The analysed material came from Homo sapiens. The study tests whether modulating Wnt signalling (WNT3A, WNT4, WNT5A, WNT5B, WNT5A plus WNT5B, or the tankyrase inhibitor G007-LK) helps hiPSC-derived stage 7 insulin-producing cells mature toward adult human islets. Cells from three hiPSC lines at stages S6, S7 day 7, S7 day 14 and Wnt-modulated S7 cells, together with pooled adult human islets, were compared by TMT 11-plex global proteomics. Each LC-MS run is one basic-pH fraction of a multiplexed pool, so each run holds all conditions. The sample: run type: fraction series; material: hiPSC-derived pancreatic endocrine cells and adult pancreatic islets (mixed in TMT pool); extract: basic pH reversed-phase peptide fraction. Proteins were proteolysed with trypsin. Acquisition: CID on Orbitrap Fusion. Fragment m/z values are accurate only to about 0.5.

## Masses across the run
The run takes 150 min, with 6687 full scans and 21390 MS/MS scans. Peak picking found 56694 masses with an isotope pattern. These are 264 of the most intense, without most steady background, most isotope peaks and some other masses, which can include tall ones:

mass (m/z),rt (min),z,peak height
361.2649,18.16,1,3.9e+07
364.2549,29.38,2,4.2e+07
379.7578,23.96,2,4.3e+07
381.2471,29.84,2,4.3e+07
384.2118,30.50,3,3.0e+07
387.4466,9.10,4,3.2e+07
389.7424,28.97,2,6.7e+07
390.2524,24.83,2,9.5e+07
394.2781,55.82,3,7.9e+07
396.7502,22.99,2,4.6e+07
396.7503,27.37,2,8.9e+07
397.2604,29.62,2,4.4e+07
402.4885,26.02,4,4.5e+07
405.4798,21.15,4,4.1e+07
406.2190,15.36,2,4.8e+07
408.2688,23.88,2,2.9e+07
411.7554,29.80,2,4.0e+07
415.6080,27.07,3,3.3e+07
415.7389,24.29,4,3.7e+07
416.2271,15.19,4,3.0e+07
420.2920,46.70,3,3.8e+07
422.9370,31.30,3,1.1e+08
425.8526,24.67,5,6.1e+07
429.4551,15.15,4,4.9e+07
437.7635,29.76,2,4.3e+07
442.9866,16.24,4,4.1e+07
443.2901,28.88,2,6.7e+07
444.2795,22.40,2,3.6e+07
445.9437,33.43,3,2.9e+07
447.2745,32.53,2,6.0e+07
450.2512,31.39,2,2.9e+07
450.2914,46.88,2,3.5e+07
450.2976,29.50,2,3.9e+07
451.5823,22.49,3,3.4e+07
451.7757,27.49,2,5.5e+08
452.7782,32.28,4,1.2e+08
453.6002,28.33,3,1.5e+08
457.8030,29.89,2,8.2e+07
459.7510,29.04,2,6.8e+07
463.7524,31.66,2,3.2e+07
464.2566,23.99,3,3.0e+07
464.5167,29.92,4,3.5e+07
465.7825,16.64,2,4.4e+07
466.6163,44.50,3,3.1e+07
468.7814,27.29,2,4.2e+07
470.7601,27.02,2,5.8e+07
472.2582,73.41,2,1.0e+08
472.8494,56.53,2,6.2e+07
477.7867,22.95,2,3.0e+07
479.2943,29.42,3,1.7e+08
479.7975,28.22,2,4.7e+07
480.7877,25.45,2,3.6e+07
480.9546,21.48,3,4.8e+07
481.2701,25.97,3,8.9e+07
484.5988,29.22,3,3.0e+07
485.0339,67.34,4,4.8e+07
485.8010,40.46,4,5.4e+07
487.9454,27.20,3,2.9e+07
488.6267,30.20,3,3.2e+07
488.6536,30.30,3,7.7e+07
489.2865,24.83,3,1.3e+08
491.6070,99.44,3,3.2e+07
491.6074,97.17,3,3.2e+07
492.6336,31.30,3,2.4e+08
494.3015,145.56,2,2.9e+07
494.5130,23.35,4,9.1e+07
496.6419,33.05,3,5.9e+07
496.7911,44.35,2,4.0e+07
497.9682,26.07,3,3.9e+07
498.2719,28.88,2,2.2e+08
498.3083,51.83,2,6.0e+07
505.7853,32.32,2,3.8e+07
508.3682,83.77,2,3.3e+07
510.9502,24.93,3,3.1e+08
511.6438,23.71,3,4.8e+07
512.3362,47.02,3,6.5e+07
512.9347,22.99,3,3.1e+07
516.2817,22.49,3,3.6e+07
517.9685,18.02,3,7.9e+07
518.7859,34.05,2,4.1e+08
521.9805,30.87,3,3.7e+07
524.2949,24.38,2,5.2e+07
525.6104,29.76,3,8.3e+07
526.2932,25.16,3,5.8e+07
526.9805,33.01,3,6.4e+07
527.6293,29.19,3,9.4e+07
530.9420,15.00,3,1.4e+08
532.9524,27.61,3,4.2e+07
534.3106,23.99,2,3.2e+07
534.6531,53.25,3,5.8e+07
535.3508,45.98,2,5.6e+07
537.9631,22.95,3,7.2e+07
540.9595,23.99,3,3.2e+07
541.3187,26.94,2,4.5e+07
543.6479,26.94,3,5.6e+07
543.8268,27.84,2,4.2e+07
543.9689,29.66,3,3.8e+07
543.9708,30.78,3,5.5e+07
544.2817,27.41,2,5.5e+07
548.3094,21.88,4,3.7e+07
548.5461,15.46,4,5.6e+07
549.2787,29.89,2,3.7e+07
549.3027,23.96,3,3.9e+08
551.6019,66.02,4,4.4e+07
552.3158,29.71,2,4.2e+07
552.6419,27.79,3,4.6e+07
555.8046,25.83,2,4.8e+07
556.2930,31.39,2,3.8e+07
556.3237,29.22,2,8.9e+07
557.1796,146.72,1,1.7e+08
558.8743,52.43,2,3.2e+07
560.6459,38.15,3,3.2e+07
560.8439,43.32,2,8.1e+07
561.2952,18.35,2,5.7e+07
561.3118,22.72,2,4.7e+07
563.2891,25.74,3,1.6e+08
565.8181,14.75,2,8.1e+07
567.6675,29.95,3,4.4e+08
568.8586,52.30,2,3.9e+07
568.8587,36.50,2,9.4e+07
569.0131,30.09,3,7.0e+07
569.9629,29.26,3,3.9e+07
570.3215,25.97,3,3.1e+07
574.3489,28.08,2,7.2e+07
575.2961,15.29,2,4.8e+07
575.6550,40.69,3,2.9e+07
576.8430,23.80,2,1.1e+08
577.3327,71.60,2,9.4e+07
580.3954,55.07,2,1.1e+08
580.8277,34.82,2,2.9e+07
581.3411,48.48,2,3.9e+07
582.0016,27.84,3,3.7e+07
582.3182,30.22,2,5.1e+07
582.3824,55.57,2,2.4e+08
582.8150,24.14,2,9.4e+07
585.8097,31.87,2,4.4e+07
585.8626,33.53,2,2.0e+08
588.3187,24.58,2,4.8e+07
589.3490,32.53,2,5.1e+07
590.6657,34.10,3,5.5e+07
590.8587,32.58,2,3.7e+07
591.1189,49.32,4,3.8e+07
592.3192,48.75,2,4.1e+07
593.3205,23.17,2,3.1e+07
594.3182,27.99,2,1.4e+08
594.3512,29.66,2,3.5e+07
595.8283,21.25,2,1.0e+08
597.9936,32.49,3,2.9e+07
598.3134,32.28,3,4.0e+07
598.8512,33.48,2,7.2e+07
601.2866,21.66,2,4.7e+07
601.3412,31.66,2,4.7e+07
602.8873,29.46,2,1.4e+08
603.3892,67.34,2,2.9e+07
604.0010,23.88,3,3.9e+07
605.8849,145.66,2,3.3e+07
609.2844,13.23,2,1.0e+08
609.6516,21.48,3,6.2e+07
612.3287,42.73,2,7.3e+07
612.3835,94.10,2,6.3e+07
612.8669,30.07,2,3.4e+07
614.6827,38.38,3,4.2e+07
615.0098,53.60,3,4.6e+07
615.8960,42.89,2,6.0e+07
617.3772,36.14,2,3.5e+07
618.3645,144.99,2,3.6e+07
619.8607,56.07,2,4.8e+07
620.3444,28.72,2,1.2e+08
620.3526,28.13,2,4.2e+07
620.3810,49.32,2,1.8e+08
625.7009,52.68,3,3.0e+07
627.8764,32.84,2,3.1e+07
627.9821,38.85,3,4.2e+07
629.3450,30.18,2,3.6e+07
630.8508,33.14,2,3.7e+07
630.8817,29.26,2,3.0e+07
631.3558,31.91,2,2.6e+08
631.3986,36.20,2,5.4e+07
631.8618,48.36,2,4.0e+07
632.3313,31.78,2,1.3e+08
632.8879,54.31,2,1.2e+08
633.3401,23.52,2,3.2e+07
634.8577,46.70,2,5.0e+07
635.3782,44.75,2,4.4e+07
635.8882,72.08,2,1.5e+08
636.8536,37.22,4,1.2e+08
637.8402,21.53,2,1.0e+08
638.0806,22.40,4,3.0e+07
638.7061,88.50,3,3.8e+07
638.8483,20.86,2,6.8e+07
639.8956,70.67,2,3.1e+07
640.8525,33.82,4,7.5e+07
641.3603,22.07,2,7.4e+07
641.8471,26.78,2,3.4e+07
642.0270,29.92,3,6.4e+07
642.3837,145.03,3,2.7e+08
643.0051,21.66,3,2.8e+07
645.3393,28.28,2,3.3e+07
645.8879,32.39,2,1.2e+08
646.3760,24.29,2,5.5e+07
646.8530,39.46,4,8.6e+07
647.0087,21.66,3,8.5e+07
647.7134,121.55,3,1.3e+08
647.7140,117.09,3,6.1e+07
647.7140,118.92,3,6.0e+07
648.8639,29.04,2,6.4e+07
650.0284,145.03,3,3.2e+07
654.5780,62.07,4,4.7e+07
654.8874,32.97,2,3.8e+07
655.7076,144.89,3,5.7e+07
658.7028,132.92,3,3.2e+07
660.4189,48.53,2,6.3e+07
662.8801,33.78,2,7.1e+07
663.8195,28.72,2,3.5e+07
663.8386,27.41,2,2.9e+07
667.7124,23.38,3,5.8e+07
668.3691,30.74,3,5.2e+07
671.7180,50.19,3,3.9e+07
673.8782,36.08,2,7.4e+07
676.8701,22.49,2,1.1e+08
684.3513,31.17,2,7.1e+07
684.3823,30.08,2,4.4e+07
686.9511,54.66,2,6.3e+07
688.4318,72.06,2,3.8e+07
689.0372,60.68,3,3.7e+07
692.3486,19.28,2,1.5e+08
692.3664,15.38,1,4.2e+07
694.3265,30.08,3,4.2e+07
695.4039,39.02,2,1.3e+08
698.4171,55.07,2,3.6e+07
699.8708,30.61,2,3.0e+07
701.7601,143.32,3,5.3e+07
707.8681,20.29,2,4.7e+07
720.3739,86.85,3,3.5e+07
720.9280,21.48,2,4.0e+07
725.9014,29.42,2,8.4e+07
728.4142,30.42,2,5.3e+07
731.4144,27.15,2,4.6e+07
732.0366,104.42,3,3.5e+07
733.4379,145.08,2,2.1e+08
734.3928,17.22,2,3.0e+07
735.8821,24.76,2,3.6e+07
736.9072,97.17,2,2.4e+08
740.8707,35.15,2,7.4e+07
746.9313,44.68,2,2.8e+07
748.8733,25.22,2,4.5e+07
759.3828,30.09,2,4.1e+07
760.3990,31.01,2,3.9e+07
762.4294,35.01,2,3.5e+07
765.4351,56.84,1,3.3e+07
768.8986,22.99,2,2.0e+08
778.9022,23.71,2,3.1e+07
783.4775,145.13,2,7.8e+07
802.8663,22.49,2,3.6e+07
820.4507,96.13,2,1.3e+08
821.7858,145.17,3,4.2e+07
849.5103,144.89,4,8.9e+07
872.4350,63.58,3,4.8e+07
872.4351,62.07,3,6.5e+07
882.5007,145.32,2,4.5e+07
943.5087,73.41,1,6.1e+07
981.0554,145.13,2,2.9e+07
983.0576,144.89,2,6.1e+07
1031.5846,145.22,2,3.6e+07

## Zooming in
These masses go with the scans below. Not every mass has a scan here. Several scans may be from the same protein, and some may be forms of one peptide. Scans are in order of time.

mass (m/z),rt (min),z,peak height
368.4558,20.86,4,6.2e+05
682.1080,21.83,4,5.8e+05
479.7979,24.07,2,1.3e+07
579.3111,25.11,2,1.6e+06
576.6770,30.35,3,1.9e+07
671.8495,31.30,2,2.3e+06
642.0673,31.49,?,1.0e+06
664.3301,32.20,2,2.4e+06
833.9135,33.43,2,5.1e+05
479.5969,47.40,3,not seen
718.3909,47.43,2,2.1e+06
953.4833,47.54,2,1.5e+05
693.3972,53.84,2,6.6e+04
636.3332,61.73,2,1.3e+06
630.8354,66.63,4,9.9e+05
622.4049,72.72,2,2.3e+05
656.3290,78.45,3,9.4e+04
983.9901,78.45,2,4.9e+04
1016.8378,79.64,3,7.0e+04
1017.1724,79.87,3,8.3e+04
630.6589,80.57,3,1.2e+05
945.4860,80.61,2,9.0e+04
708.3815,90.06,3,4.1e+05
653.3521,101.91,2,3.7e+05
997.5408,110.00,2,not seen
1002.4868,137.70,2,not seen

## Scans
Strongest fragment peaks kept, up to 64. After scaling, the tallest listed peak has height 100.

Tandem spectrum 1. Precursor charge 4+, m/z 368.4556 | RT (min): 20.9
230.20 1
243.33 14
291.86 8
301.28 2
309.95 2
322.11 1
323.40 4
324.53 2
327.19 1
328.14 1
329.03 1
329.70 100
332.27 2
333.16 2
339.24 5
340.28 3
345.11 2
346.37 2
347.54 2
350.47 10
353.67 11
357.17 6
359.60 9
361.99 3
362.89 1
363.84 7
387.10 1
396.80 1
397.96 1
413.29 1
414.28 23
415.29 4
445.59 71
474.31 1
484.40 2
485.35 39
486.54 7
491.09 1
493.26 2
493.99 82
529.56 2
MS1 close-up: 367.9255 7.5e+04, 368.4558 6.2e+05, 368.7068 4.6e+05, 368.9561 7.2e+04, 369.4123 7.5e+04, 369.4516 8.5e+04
Peptide: (+229.16)-ALAPPDVHHER (confidence 0.85); alternatively anything else (confidence 0.15)
Annotated peaks:
  329.70 y8+++
  493.99 y8++
  445.59 y7++
  485.35 b3
  414.28 b2
  243.33 b3++
  486.54 b3 M+1
  339.24 y5++
  415.29 b2 M+1
  529.56 y9++

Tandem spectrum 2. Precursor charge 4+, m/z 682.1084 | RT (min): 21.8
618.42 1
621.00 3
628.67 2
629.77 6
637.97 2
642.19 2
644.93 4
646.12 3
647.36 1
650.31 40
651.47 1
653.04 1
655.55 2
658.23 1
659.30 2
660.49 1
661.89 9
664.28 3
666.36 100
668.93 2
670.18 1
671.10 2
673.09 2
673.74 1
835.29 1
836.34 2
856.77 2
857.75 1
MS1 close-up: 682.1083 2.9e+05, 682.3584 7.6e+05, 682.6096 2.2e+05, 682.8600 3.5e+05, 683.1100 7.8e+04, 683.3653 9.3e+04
Peptide: (+229.16)-RM(+15.99)QEIEEM(+15.99)EK(+229.16)ESGPGQK(+229.16) (confidence 0.90)
Annotated peaks:
  644.93 y8++

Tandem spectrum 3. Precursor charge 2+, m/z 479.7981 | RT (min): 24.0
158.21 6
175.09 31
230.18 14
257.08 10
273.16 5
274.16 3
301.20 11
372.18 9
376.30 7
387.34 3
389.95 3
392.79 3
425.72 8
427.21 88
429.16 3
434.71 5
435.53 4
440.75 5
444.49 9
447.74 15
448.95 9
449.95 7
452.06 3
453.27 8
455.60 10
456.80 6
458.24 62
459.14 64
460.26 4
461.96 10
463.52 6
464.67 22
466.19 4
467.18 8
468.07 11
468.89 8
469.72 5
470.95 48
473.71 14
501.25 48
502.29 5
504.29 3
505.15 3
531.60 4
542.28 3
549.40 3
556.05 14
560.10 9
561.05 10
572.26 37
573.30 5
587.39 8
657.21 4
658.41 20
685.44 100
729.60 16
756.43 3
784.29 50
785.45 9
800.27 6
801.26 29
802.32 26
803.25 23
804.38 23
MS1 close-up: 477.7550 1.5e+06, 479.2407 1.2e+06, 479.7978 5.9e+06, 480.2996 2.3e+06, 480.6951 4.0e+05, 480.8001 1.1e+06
Peptide: (+229.16)-AAEALVR (confidence 0.99)
Annotated peaks:
  685.44 b5
  458.24 y4
  470.95 precursor-H2O++
  501.25 b3
  572.26 b4
  175.09 y1
  658.41 y6
  301.20 b1
  257.08 y2-NH3
  372.18 b2
  587.39 y5
  502.29 b3 M+1
  573.30 b4 M+1
  273.16 a1
  387.34 y3
  274.16 y2
  756.43 a6

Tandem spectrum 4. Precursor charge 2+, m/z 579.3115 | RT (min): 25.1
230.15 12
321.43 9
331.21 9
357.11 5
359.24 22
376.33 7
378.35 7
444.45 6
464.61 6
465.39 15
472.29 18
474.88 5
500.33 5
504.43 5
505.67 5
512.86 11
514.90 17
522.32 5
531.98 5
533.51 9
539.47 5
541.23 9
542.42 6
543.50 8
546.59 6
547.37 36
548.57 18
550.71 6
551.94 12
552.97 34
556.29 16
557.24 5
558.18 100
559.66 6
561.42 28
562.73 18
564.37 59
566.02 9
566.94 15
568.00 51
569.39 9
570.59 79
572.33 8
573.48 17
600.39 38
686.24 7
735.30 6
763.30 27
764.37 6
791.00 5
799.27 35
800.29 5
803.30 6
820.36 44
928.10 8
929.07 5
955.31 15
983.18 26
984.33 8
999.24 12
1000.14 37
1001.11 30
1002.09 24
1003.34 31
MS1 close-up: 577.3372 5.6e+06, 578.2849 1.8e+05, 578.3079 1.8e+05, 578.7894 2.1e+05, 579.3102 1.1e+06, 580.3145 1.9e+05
Peptide: (+229.16)-EIQYGYR (confidence 0.99)
Annotated peaks:
  558.18 y4
  570.59 precursor-H2O++
  820.36 b5
  600.39 b3
  799.27 y6
  763.30 b4
  359.24 b1
  472.29 b2
  541.23 y4-NH3
  331.21 a1
  572.33 a3
  686.24 y5
  735.30 a4
  803.30 b5-NH3
  764.37 b4 M+1
  800.29 y6 M+1

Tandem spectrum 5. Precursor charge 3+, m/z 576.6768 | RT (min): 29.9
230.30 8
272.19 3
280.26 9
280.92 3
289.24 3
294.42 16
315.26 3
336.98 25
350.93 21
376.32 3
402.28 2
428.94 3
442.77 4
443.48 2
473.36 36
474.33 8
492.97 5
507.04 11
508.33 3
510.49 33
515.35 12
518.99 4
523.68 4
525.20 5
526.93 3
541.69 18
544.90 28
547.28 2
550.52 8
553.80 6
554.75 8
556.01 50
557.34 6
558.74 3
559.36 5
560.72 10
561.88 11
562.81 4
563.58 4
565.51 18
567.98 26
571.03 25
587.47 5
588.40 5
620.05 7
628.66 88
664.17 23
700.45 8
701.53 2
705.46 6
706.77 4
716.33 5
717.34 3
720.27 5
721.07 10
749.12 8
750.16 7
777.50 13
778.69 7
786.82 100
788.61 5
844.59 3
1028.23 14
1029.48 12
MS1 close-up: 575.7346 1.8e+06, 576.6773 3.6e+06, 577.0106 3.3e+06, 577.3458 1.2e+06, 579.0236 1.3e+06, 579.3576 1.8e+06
Peptide: (+229.16)-K(+229.16)IPSQQDALGGR (confidence 0.99)
Annotated peaks:
  628.66 b7++
  473.36 y5
  664.17 b8++
  350.93 b2++
  294.42 b1++ or y6++
  777.50 b11++
  561.88 b6-H2O++
  507.04 b5++
  474.33 y5 M+1
  749.12 b10++
  700.45 b2
  559.36 a1
  588.40 y6
  716.33 y7
  587.47 b1
  844.59 y8
  289.24 y3
  717.34 y7 M+1
  402.28 y4
  701.53 b2 M+1

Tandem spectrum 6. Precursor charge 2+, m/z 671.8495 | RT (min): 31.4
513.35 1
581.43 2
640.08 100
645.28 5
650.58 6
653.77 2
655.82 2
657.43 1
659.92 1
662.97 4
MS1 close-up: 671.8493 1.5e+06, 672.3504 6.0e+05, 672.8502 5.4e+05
Peptide: (+229.16)-GPEM(+15.99)FC(+57.02)K(+229.16) (confidence 0.90)
Annotated peaks:
  662.97 precursor-H2O++

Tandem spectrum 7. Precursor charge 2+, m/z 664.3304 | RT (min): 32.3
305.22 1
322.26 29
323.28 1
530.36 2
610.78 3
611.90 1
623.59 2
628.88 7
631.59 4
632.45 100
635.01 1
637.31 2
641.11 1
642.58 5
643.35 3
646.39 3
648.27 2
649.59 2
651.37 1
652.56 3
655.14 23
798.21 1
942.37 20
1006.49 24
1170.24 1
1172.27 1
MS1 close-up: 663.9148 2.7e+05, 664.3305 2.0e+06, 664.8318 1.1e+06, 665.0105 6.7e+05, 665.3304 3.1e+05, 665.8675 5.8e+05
Peptide: (+229.16)-GNETM(+15.99)LDFR (confidence 0.90)
Annotated peaks:
  322.26 y2
  1006.49 b7
  655.14 precursor-H2O++
  530.36 b3

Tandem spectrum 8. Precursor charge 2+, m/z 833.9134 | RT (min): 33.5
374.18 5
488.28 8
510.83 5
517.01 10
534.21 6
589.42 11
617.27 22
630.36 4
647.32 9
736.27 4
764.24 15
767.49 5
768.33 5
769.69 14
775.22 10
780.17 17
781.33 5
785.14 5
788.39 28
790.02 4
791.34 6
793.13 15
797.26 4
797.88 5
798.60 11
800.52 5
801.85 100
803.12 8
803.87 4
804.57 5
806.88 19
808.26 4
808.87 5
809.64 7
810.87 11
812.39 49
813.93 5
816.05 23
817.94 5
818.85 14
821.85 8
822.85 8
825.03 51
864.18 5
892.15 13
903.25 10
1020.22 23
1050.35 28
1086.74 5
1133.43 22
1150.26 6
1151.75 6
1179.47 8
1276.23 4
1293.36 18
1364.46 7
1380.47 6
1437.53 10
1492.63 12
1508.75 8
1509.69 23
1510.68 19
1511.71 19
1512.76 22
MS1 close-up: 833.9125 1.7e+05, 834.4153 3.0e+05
Peptide: (+229.16)-GSNEFQQLC(+57.02)AQR (confidence 0.99)
Annotated peaks:
  825.03 precursor-H2O++
  1050.35 y8
  1020.22 b7
  1133.43 b8
  617.27 b4
  1293.36 y10 or b9
  764.24 b5
  892.15 b6
  1492.63 b11
  775.22 y6
  517.01 y4-NH3
  903.25 y7
  647.32 y5 or y10++
  1179.47 y9
  488.28 b3
  1364.46 b10
  1380.47 y11
  534.21 y4
  736.27 a5

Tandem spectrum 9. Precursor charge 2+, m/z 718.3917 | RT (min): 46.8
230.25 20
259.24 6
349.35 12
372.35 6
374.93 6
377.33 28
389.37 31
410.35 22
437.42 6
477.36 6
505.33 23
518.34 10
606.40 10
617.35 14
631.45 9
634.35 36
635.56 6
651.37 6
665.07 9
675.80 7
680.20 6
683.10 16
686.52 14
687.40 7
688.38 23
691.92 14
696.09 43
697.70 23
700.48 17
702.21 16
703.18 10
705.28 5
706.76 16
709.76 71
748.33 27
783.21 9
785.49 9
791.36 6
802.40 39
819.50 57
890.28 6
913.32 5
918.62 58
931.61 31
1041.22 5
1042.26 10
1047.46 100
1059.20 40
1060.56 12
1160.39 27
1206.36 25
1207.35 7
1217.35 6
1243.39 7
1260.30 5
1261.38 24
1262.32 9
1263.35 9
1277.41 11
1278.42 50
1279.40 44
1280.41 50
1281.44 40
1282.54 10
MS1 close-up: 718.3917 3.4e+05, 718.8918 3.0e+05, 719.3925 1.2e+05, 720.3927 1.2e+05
Peptide: (+229.16)-FQENAVEITR (confidence 0.99)
Annotated peaks:
  1047.46 b7
  709.76 precursor-H2O++
  918.62 b6
  819.50 b5
  1059.20 y9
  802.40 y7
  634.35 b3
  389.37 y3
  931.61 y8
  377.33 b1
  1160.39 b8
  748.33 b4
  688.38 y6
  505.33 b2
  617.35 y5 or b3-NH3
  349.35 a1
  606.40 a3
  518.34 y4
  785.49 y7-NH3
  372.35 y3-NH3
  259.24 y2-NH3
  791.36 a5
  477.36 a2
  913.32 y8-H2O

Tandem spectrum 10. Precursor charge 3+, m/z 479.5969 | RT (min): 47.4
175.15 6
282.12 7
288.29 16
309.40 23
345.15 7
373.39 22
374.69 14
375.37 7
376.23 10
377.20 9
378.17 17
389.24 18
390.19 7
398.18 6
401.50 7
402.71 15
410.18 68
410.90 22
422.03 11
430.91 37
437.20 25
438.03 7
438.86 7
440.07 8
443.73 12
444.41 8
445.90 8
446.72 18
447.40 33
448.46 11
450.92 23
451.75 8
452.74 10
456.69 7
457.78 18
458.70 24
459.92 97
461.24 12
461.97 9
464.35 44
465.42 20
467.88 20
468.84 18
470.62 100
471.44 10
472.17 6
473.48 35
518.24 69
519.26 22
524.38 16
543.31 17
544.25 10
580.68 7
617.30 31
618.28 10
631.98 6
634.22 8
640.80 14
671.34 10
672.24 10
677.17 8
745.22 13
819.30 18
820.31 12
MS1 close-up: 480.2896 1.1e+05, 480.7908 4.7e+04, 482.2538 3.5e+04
Peptide: (+229.16)-FQENAVEITR picked at isotope +1 (confidence 0.99)
Annotated peaks:
  459.92 b6++
  518.24 y4
  410.18 b5++
  473.48 precursor-H2O+++
  617.30 y5
  309.40 y5++
  450.92 b6-H2O++
  519.26 y4 M+1
  389.24 y3
  819.30 b5
  524.38 b7++
  820.31 b5 M+1
  618.28 y5 M+1
  634.22 b3
  580.68 b8++
  175.15 y1

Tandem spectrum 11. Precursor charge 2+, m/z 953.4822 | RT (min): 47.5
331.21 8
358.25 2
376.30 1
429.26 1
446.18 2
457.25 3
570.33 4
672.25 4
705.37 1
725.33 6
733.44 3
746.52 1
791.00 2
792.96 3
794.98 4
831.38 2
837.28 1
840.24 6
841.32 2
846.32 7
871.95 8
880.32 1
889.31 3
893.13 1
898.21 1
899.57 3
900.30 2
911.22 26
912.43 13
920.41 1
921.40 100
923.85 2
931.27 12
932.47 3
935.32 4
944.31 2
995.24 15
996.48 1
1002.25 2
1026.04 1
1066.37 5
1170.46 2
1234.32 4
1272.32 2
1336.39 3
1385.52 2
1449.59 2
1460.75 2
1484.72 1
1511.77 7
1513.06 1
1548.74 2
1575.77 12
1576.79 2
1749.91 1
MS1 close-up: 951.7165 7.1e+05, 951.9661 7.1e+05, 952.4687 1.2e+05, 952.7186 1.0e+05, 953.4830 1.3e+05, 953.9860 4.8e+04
Peptide: (+229.16)-QVIYM(+15.99)DAPAPEN(+0.98)GVR (confidence 0.99)
Annotated peaks:
  911.22 y9
  995.24 b6
  1575.77 b12
  331.21 y3
  840.24 y8
  1066.37 b7
  1234.32 b9
  570.33 b3
  672.25 y6
  457.25 b2
  733.44 b4
  1336.39 y12
  1576.79 b12 M+1
  446.18 y4
  358.25 b1
  841.32 y8 M+1

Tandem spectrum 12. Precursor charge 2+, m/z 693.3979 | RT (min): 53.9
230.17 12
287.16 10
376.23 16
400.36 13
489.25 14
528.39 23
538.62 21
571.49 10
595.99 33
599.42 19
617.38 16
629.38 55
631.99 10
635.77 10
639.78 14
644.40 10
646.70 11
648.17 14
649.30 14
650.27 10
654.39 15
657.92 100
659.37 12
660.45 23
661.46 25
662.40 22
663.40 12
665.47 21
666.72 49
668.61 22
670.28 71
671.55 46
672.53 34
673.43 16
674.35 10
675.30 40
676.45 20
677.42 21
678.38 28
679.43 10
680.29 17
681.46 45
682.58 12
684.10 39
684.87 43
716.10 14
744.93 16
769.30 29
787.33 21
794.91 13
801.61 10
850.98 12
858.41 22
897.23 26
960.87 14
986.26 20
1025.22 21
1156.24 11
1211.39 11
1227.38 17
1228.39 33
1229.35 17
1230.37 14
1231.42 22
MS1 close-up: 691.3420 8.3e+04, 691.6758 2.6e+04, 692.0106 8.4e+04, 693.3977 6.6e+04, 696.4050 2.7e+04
Peptide: (+229.16)-GLQAAVQQWR (confidence 0.99)
Annotated peaks:
  670.28 b5
  684.10 precursor-H2O++
  769.30 b6
  528.39 b3
  858.41 y7
  787.33 y6
  986.26 y8
  599.42 b4
  617.38 y4
  716.10 y5
  489.25 y3
  400.36 b2
  1211.39 b9
  287.16 b1

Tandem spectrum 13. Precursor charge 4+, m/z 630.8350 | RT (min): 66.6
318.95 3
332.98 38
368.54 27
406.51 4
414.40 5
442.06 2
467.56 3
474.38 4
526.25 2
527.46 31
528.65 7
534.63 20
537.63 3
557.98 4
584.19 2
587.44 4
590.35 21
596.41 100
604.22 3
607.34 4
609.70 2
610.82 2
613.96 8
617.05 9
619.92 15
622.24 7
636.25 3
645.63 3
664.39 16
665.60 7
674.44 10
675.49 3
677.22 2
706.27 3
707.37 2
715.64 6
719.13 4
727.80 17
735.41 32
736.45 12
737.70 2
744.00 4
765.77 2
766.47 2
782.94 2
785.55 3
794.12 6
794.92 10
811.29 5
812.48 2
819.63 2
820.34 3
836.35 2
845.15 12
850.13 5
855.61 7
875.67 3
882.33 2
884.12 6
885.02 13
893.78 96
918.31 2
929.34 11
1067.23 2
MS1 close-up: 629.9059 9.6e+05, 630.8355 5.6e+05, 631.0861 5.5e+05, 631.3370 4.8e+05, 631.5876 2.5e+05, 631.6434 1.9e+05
Peptide: (+229.16)-ALLHAPTGTC(+57.02)SDGQAHSISLVR (confidence 0.99)
Annotated peaks:
  596.41 y17+++
  893.78 y17++
  332.98 b4++
  735.41 b5
  527.46 b3
  368.54 b5++
  534.63 y10++
  727.80 b12++
  664.39 b4
  619.92 y18+++
  845.15 y16++
  736.45 b5 M+1
  929.34 y18++
  674.44 y6
  613.96 y18-H2O+++ or y18-NH3+++
  855.61 b15++
  528.65 b3 M+1
  414.40 b2
  474.38 y4
  587.44 y5
  675.49 y6 M+1

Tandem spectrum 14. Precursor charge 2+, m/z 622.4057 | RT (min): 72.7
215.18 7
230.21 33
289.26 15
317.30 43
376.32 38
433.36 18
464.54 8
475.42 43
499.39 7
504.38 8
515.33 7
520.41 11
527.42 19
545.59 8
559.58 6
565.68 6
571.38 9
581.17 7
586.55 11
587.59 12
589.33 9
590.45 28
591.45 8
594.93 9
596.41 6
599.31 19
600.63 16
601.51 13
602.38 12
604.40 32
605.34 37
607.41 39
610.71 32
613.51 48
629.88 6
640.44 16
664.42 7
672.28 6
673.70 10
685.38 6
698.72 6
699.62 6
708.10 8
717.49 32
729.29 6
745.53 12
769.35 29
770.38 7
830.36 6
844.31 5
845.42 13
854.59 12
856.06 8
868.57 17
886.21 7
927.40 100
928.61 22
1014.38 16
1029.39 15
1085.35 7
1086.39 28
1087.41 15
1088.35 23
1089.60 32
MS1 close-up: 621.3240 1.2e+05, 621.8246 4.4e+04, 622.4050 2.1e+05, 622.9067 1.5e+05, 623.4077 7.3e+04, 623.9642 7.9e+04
Peptide: (+229.16)-SPLLEVK(+229.16) (confidence 0.99)
Annotated peaks:
  613.51 precursor-H2O++
  317.30 b1
  475.42 y2
  376.32 y1
  604.40 y3
  717.49 y4
  769.35 b5
  527.42 b3
  868.57 b6
  640.44 b4
  289.26 a1
  464.54 y6++
  770.38 b5 M+1
  499.39 a3

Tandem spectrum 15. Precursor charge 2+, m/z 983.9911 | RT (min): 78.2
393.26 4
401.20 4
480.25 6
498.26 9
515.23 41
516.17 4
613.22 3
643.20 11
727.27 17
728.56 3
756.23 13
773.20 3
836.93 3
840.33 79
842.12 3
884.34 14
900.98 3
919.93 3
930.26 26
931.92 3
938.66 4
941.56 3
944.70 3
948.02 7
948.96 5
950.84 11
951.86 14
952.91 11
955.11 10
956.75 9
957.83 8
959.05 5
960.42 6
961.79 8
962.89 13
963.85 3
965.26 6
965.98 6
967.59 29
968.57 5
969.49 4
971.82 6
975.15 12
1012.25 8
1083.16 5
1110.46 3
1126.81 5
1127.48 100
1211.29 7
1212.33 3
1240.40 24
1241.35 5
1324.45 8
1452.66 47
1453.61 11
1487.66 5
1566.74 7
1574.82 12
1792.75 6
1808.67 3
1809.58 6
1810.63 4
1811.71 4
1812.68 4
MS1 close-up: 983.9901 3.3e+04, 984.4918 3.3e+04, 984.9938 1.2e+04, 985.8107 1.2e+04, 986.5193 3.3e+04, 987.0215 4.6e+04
Peptide: (+229.16)-YSYLQQDLPDNPER (confidence 0.99)
Annotated peaks:
  1127.48 b7
  840.33 y7
  1452.66 b10
  515.23 y4
  1240.40 b8
  727.27 y6
  884.34 b5
  756.23 b4
  975.15 precursor-H2O++
  1574.82 y13
  1453.61 b10 M+1
  643.20 b3
  955.11 y8
  1012.25 b6
  1324.45 y11
  1566.74 b11
  1211.29 y10
  1792.75 b13
  480.25 b2
  1241.35 b8 M+1
  1487.66 y12
  516.17 y4 M+1
  401.20 y3
  393.26 b1
  1110.46 b7-NH3
  1212.33 y10 M+1
  613.22 y5-NH3

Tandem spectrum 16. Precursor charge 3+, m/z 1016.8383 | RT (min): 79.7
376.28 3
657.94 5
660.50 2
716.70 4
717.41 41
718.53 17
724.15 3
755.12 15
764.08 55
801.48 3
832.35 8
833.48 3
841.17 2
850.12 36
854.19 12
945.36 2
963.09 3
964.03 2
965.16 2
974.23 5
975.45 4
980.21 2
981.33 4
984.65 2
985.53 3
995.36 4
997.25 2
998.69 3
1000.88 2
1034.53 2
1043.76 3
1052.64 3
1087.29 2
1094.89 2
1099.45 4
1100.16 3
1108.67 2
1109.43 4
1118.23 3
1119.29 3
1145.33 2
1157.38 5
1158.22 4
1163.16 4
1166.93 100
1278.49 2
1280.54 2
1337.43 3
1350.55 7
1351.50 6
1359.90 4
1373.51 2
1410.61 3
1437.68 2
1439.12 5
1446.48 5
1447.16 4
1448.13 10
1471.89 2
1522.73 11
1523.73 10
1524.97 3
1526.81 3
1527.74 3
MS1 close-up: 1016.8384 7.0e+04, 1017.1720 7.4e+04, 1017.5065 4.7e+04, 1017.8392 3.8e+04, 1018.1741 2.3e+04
Peptide: (+229.16)-TYTESYIARPDGDC(+57.02)ASSLN(+0.98)GGNIK(+229.16) (confidence 0.98)
Annotated peaks:
  1166.93 b19++
  764.08 b11++
  717.41 y5
  850.12 b13++
  718.53 y5 M+1
  755.12 b11-H2O++
  1522.73 y13
  1523.73 y13 M+1
  832.35 y6
  1350.55 y11
  1351.50 y11 M+1
  974.23 b6
  981.33 y17++
  1163.16 y20++
  376.28 y1
  833.48 y6 M+1
  1526.81 b11
  1527.74 b11 M+1
  1052.64 b17++
  945.36 y7
  1087.29 b7
  660.50 y4

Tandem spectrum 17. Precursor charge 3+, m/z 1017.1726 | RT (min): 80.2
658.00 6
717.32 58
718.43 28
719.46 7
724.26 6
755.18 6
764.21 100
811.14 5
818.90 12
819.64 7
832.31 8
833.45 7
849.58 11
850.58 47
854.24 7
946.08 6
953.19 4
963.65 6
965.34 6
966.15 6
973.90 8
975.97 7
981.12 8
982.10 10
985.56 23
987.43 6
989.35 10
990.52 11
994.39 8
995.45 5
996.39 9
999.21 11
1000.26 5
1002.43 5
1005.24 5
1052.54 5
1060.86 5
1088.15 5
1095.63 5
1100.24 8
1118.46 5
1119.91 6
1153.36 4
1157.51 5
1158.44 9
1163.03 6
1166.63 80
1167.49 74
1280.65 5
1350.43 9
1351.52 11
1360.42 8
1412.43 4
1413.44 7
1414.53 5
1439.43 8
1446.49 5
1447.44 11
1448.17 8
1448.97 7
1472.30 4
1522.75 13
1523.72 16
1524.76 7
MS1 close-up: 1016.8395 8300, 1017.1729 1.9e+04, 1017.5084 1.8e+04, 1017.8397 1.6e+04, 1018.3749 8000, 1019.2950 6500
Peptide: unknown

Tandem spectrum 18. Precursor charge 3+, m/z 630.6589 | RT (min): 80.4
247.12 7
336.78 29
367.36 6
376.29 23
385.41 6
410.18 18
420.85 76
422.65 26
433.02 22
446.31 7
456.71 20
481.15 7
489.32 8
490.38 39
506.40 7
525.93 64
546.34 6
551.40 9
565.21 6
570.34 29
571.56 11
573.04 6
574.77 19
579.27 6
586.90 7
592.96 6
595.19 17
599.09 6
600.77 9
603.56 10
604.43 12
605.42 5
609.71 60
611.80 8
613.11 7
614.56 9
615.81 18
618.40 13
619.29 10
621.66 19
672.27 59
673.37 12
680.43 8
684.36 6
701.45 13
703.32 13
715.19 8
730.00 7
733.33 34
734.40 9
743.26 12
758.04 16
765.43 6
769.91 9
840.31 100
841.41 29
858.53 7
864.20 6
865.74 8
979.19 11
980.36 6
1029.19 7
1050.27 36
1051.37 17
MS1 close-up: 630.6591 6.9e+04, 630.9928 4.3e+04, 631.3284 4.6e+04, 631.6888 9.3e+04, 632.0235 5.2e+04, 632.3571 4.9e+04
Compared with scan 11, this peptide measures about 15.99 Da lighter. Recurring here: that scan's b4, y6 and y8.
Peptide: (+229.16)-QVIYMDAPAPEN(+0.98)GVR (confidence 0.90)
Annotated peaks:
  840.31 y8
  420.85 y8++
  525.93 b7++
  609.71 b9++
  672.27 y6
  490.38 b6++
  733.33 b4
  570.34 b3 or y11-H2O++
  841.41 y8 M+1
  336.78 y6++
  456.71 y9++
  574.77 b8++
  743.26 y7
  673.37 y6 M+1
  600.77 b9-H2O++
  734.40 b4 M+1
  858.53 b14++
  579.27 y11++
  565.21 b8-H2O++

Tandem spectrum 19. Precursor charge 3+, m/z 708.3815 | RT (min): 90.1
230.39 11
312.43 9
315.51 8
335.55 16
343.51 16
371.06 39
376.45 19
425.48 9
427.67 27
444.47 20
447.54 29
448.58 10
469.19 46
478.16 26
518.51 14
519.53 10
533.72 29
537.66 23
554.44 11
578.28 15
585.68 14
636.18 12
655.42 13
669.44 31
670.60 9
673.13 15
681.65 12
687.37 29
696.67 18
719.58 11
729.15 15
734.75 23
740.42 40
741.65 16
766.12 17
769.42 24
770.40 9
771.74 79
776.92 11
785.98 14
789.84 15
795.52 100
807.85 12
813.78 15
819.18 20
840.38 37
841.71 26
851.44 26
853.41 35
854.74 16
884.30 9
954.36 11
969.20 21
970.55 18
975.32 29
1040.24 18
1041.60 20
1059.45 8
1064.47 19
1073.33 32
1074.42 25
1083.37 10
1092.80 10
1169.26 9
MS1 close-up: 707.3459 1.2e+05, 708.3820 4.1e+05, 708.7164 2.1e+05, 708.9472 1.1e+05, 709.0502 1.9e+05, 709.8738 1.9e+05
Peptide: (+229.16)-TLPQALTEAEANTEIHR (confidence 0.99)
Annotated peaks:
  740.42 b5
  840.38 y7
  853.41 b6
  669.44 b4
  975.32 b16++
  769.42 y6
  444.47 b2
  585.68 y10++
  655.42 y5
  636.18 y11++
  554.44 y4
  954.36 b7
  770.40 y6 M+1
  670.60 b4 M+1

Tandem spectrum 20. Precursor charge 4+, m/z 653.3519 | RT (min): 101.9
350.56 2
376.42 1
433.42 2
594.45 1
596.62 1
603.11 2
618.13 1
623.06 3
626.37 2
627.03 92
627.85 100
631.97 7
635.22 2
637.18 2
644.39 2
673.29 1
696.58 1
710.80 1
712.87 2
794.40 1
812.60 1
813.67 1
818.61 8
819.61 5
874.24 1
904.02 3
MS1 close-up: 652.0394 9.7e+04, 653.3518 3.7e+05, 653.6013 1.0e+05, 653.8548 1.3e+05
Peptide: unknown

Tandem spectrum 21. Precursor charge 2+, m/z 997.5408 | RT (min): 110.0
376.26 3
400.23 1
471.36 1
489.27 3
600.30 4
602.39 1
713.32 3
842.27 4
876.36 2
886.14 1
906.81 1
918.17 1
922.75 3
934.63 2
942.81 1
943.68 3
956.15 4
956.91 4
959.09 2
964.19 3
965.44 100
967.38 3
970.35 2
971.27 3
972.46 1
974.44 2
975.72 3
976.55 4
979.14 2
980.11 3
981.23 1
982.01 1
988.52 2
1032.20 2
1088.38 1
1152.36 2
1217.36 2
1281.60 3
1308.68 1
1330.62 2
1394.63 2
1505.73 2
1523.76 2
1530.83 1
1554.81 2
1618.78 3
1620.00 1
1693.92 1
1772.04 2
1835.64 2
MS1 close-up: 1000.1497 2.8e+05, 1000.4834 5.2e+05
Peptide: (+229.16)-AVAEIEEM(+15.99)C(+57.02)NILK(+229.16) (confidence 0.99)
Annotated peaks:
  600.30 b4
  842.27 b6
  971.27 b7
  376.26 y1
  1281.60 y8
  713.32 b5
  1618.78 b12
  489.27 y2
  1394.63 y9
  988.52 precursor-H2O++
  972.46 b7 M+1
  602.39 y3

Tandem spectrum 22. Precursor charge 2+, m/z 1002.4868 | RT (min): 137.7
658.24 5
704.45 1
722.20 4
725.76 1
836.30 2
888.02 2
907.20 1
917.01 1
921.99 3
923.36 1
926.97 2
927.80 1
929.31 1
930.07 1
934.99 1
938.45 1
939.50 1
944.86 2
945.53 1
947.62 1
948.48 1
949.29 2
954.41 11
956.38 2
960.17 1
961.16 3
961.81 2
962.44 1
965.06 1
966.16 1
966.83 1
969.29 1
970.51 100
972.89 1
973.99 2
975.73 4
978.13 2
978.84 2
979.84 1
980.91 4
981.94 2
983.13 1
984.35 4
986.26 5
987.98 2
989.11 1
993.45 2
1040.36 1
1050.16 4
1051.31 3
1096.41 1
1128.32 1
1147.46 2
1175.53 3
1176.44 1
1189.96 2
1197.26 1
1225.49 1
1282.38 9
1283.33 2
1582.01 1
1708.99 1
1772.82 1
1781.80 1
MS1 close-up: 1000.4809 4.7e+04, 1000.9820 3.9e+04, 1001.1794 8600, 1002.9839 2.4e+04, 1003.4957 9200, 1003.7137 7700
Peptide: (+229.16)-EM(+15.99)TDGGVDFSFEVIGR (confidence 0.90)
Annotated peaks:
  954.41 y8
  1282.38 y12
  722.20 b4
  1283.33 y12 M+1

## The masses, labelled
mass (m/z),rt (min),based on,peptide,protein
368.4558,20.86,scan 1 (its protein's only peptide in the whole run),(+229.16)-ALAPPDVHHER,SLC30A7 (rests on one peptide)
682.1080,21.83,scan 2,(+229.16)-RM(+15.99)QEIEEM(+15.99)EK(+229.16)ESGPGQK(+229.16),SRPK1
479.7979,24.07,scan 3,(+229.16)-AAEALVR,LAMA1
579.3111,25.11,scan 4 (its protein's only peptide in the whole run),(+229.16)-EIQYGYR,CHSY1 (or a close relative) (rests on one peptide)
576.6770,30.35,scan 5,(+229.16)-K(+229.16)IPSQQDALGGR,LAMA1
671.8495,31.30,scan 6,(+229.16)-GPEM(+15.99)FC(+57.02)K(+229.16),LAMA1
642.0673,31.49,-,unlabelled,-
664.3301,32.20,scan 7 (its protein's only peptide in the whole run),(+229.16)-GNETM(+15.99)LDFR,TAF5 (rests on one peptide)
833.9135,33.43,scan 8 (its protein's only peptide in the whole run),(+229.16)-GSNEFQQLC(+57.02)AQR,FBN3 (rests on one peptide)
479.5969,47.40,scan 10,(+229.16)-FQENAVEITR picked at isotope +1,LAMA1
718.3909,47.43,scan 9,(+229.16)-FQENAVEITR,LAMA1
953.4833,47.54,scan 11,(+229.16)-QVIYM(+15.99)DAPAPEN(+0.98)GVR,LAMA1
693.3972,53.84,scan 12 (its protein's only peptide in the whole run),(+229.16)-GLQAAVQQWR,NUDT6 (rests on one peptide)
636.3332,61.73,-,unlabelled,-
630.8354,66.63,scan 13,(+229.16)-ALLHAPTGTC(+57.02)SDGQAHSISLVR,LAMA1
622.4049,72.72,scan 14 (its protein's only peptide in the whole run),(+229.16)-SPLLEVK(+229.16),KIFC1 (rests on one peptide)
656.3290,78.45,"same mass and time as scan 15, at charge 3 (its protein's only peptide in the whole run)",(+229.16)-YSYLQQDLPDNPER,TRIM27 (rests on one peptide)
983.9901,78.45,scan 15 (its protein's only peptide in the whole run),(+229.16)-YSYLQQDLPDNPER,TRIM27 (rests on one peptide)
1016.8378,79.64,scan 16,(+229.16)-TYTESYIARPDGDC(+57.02)ASSLN(+0.98)GGNIK(+229.16),ZC2HC1A
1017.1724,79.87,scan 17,unlabelled,-
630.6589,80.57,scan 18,(+229.16)-QVIYMDAPAPEN(+0.98)GVR,LAMA1
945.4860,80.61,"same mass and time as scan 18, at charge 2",(+229.16)-QVIYMDAPAPEN(+0.98)GVR,LAMA1
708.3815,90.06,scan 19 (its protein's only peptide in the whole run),(+229.16)-TLPQALTEAEANTEIHR,ZFPM1 (rests on one peptide)
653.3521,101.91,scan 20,unlabelled,-
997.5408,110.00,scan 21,(+229.16)-AVAEIEEM(+15.99)C(+57.02)NILK(+229.16),GATM
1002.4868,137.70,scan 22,(+229.16)-EM(+15.99)TDGGVDFSFEVIGR,ADH1A (or a close relative)

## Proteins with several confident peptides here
- Scans 3, 5, 6, 9, 10, 11, 13 and 18: 6 peptides of Laminin subunit alpha-1 (LAMA1, P25391). These scans cover residues 45-51, 538-549, 1268-1282, 1763-1769, 1979-1988 and 2569-2590 of its 3075 residues.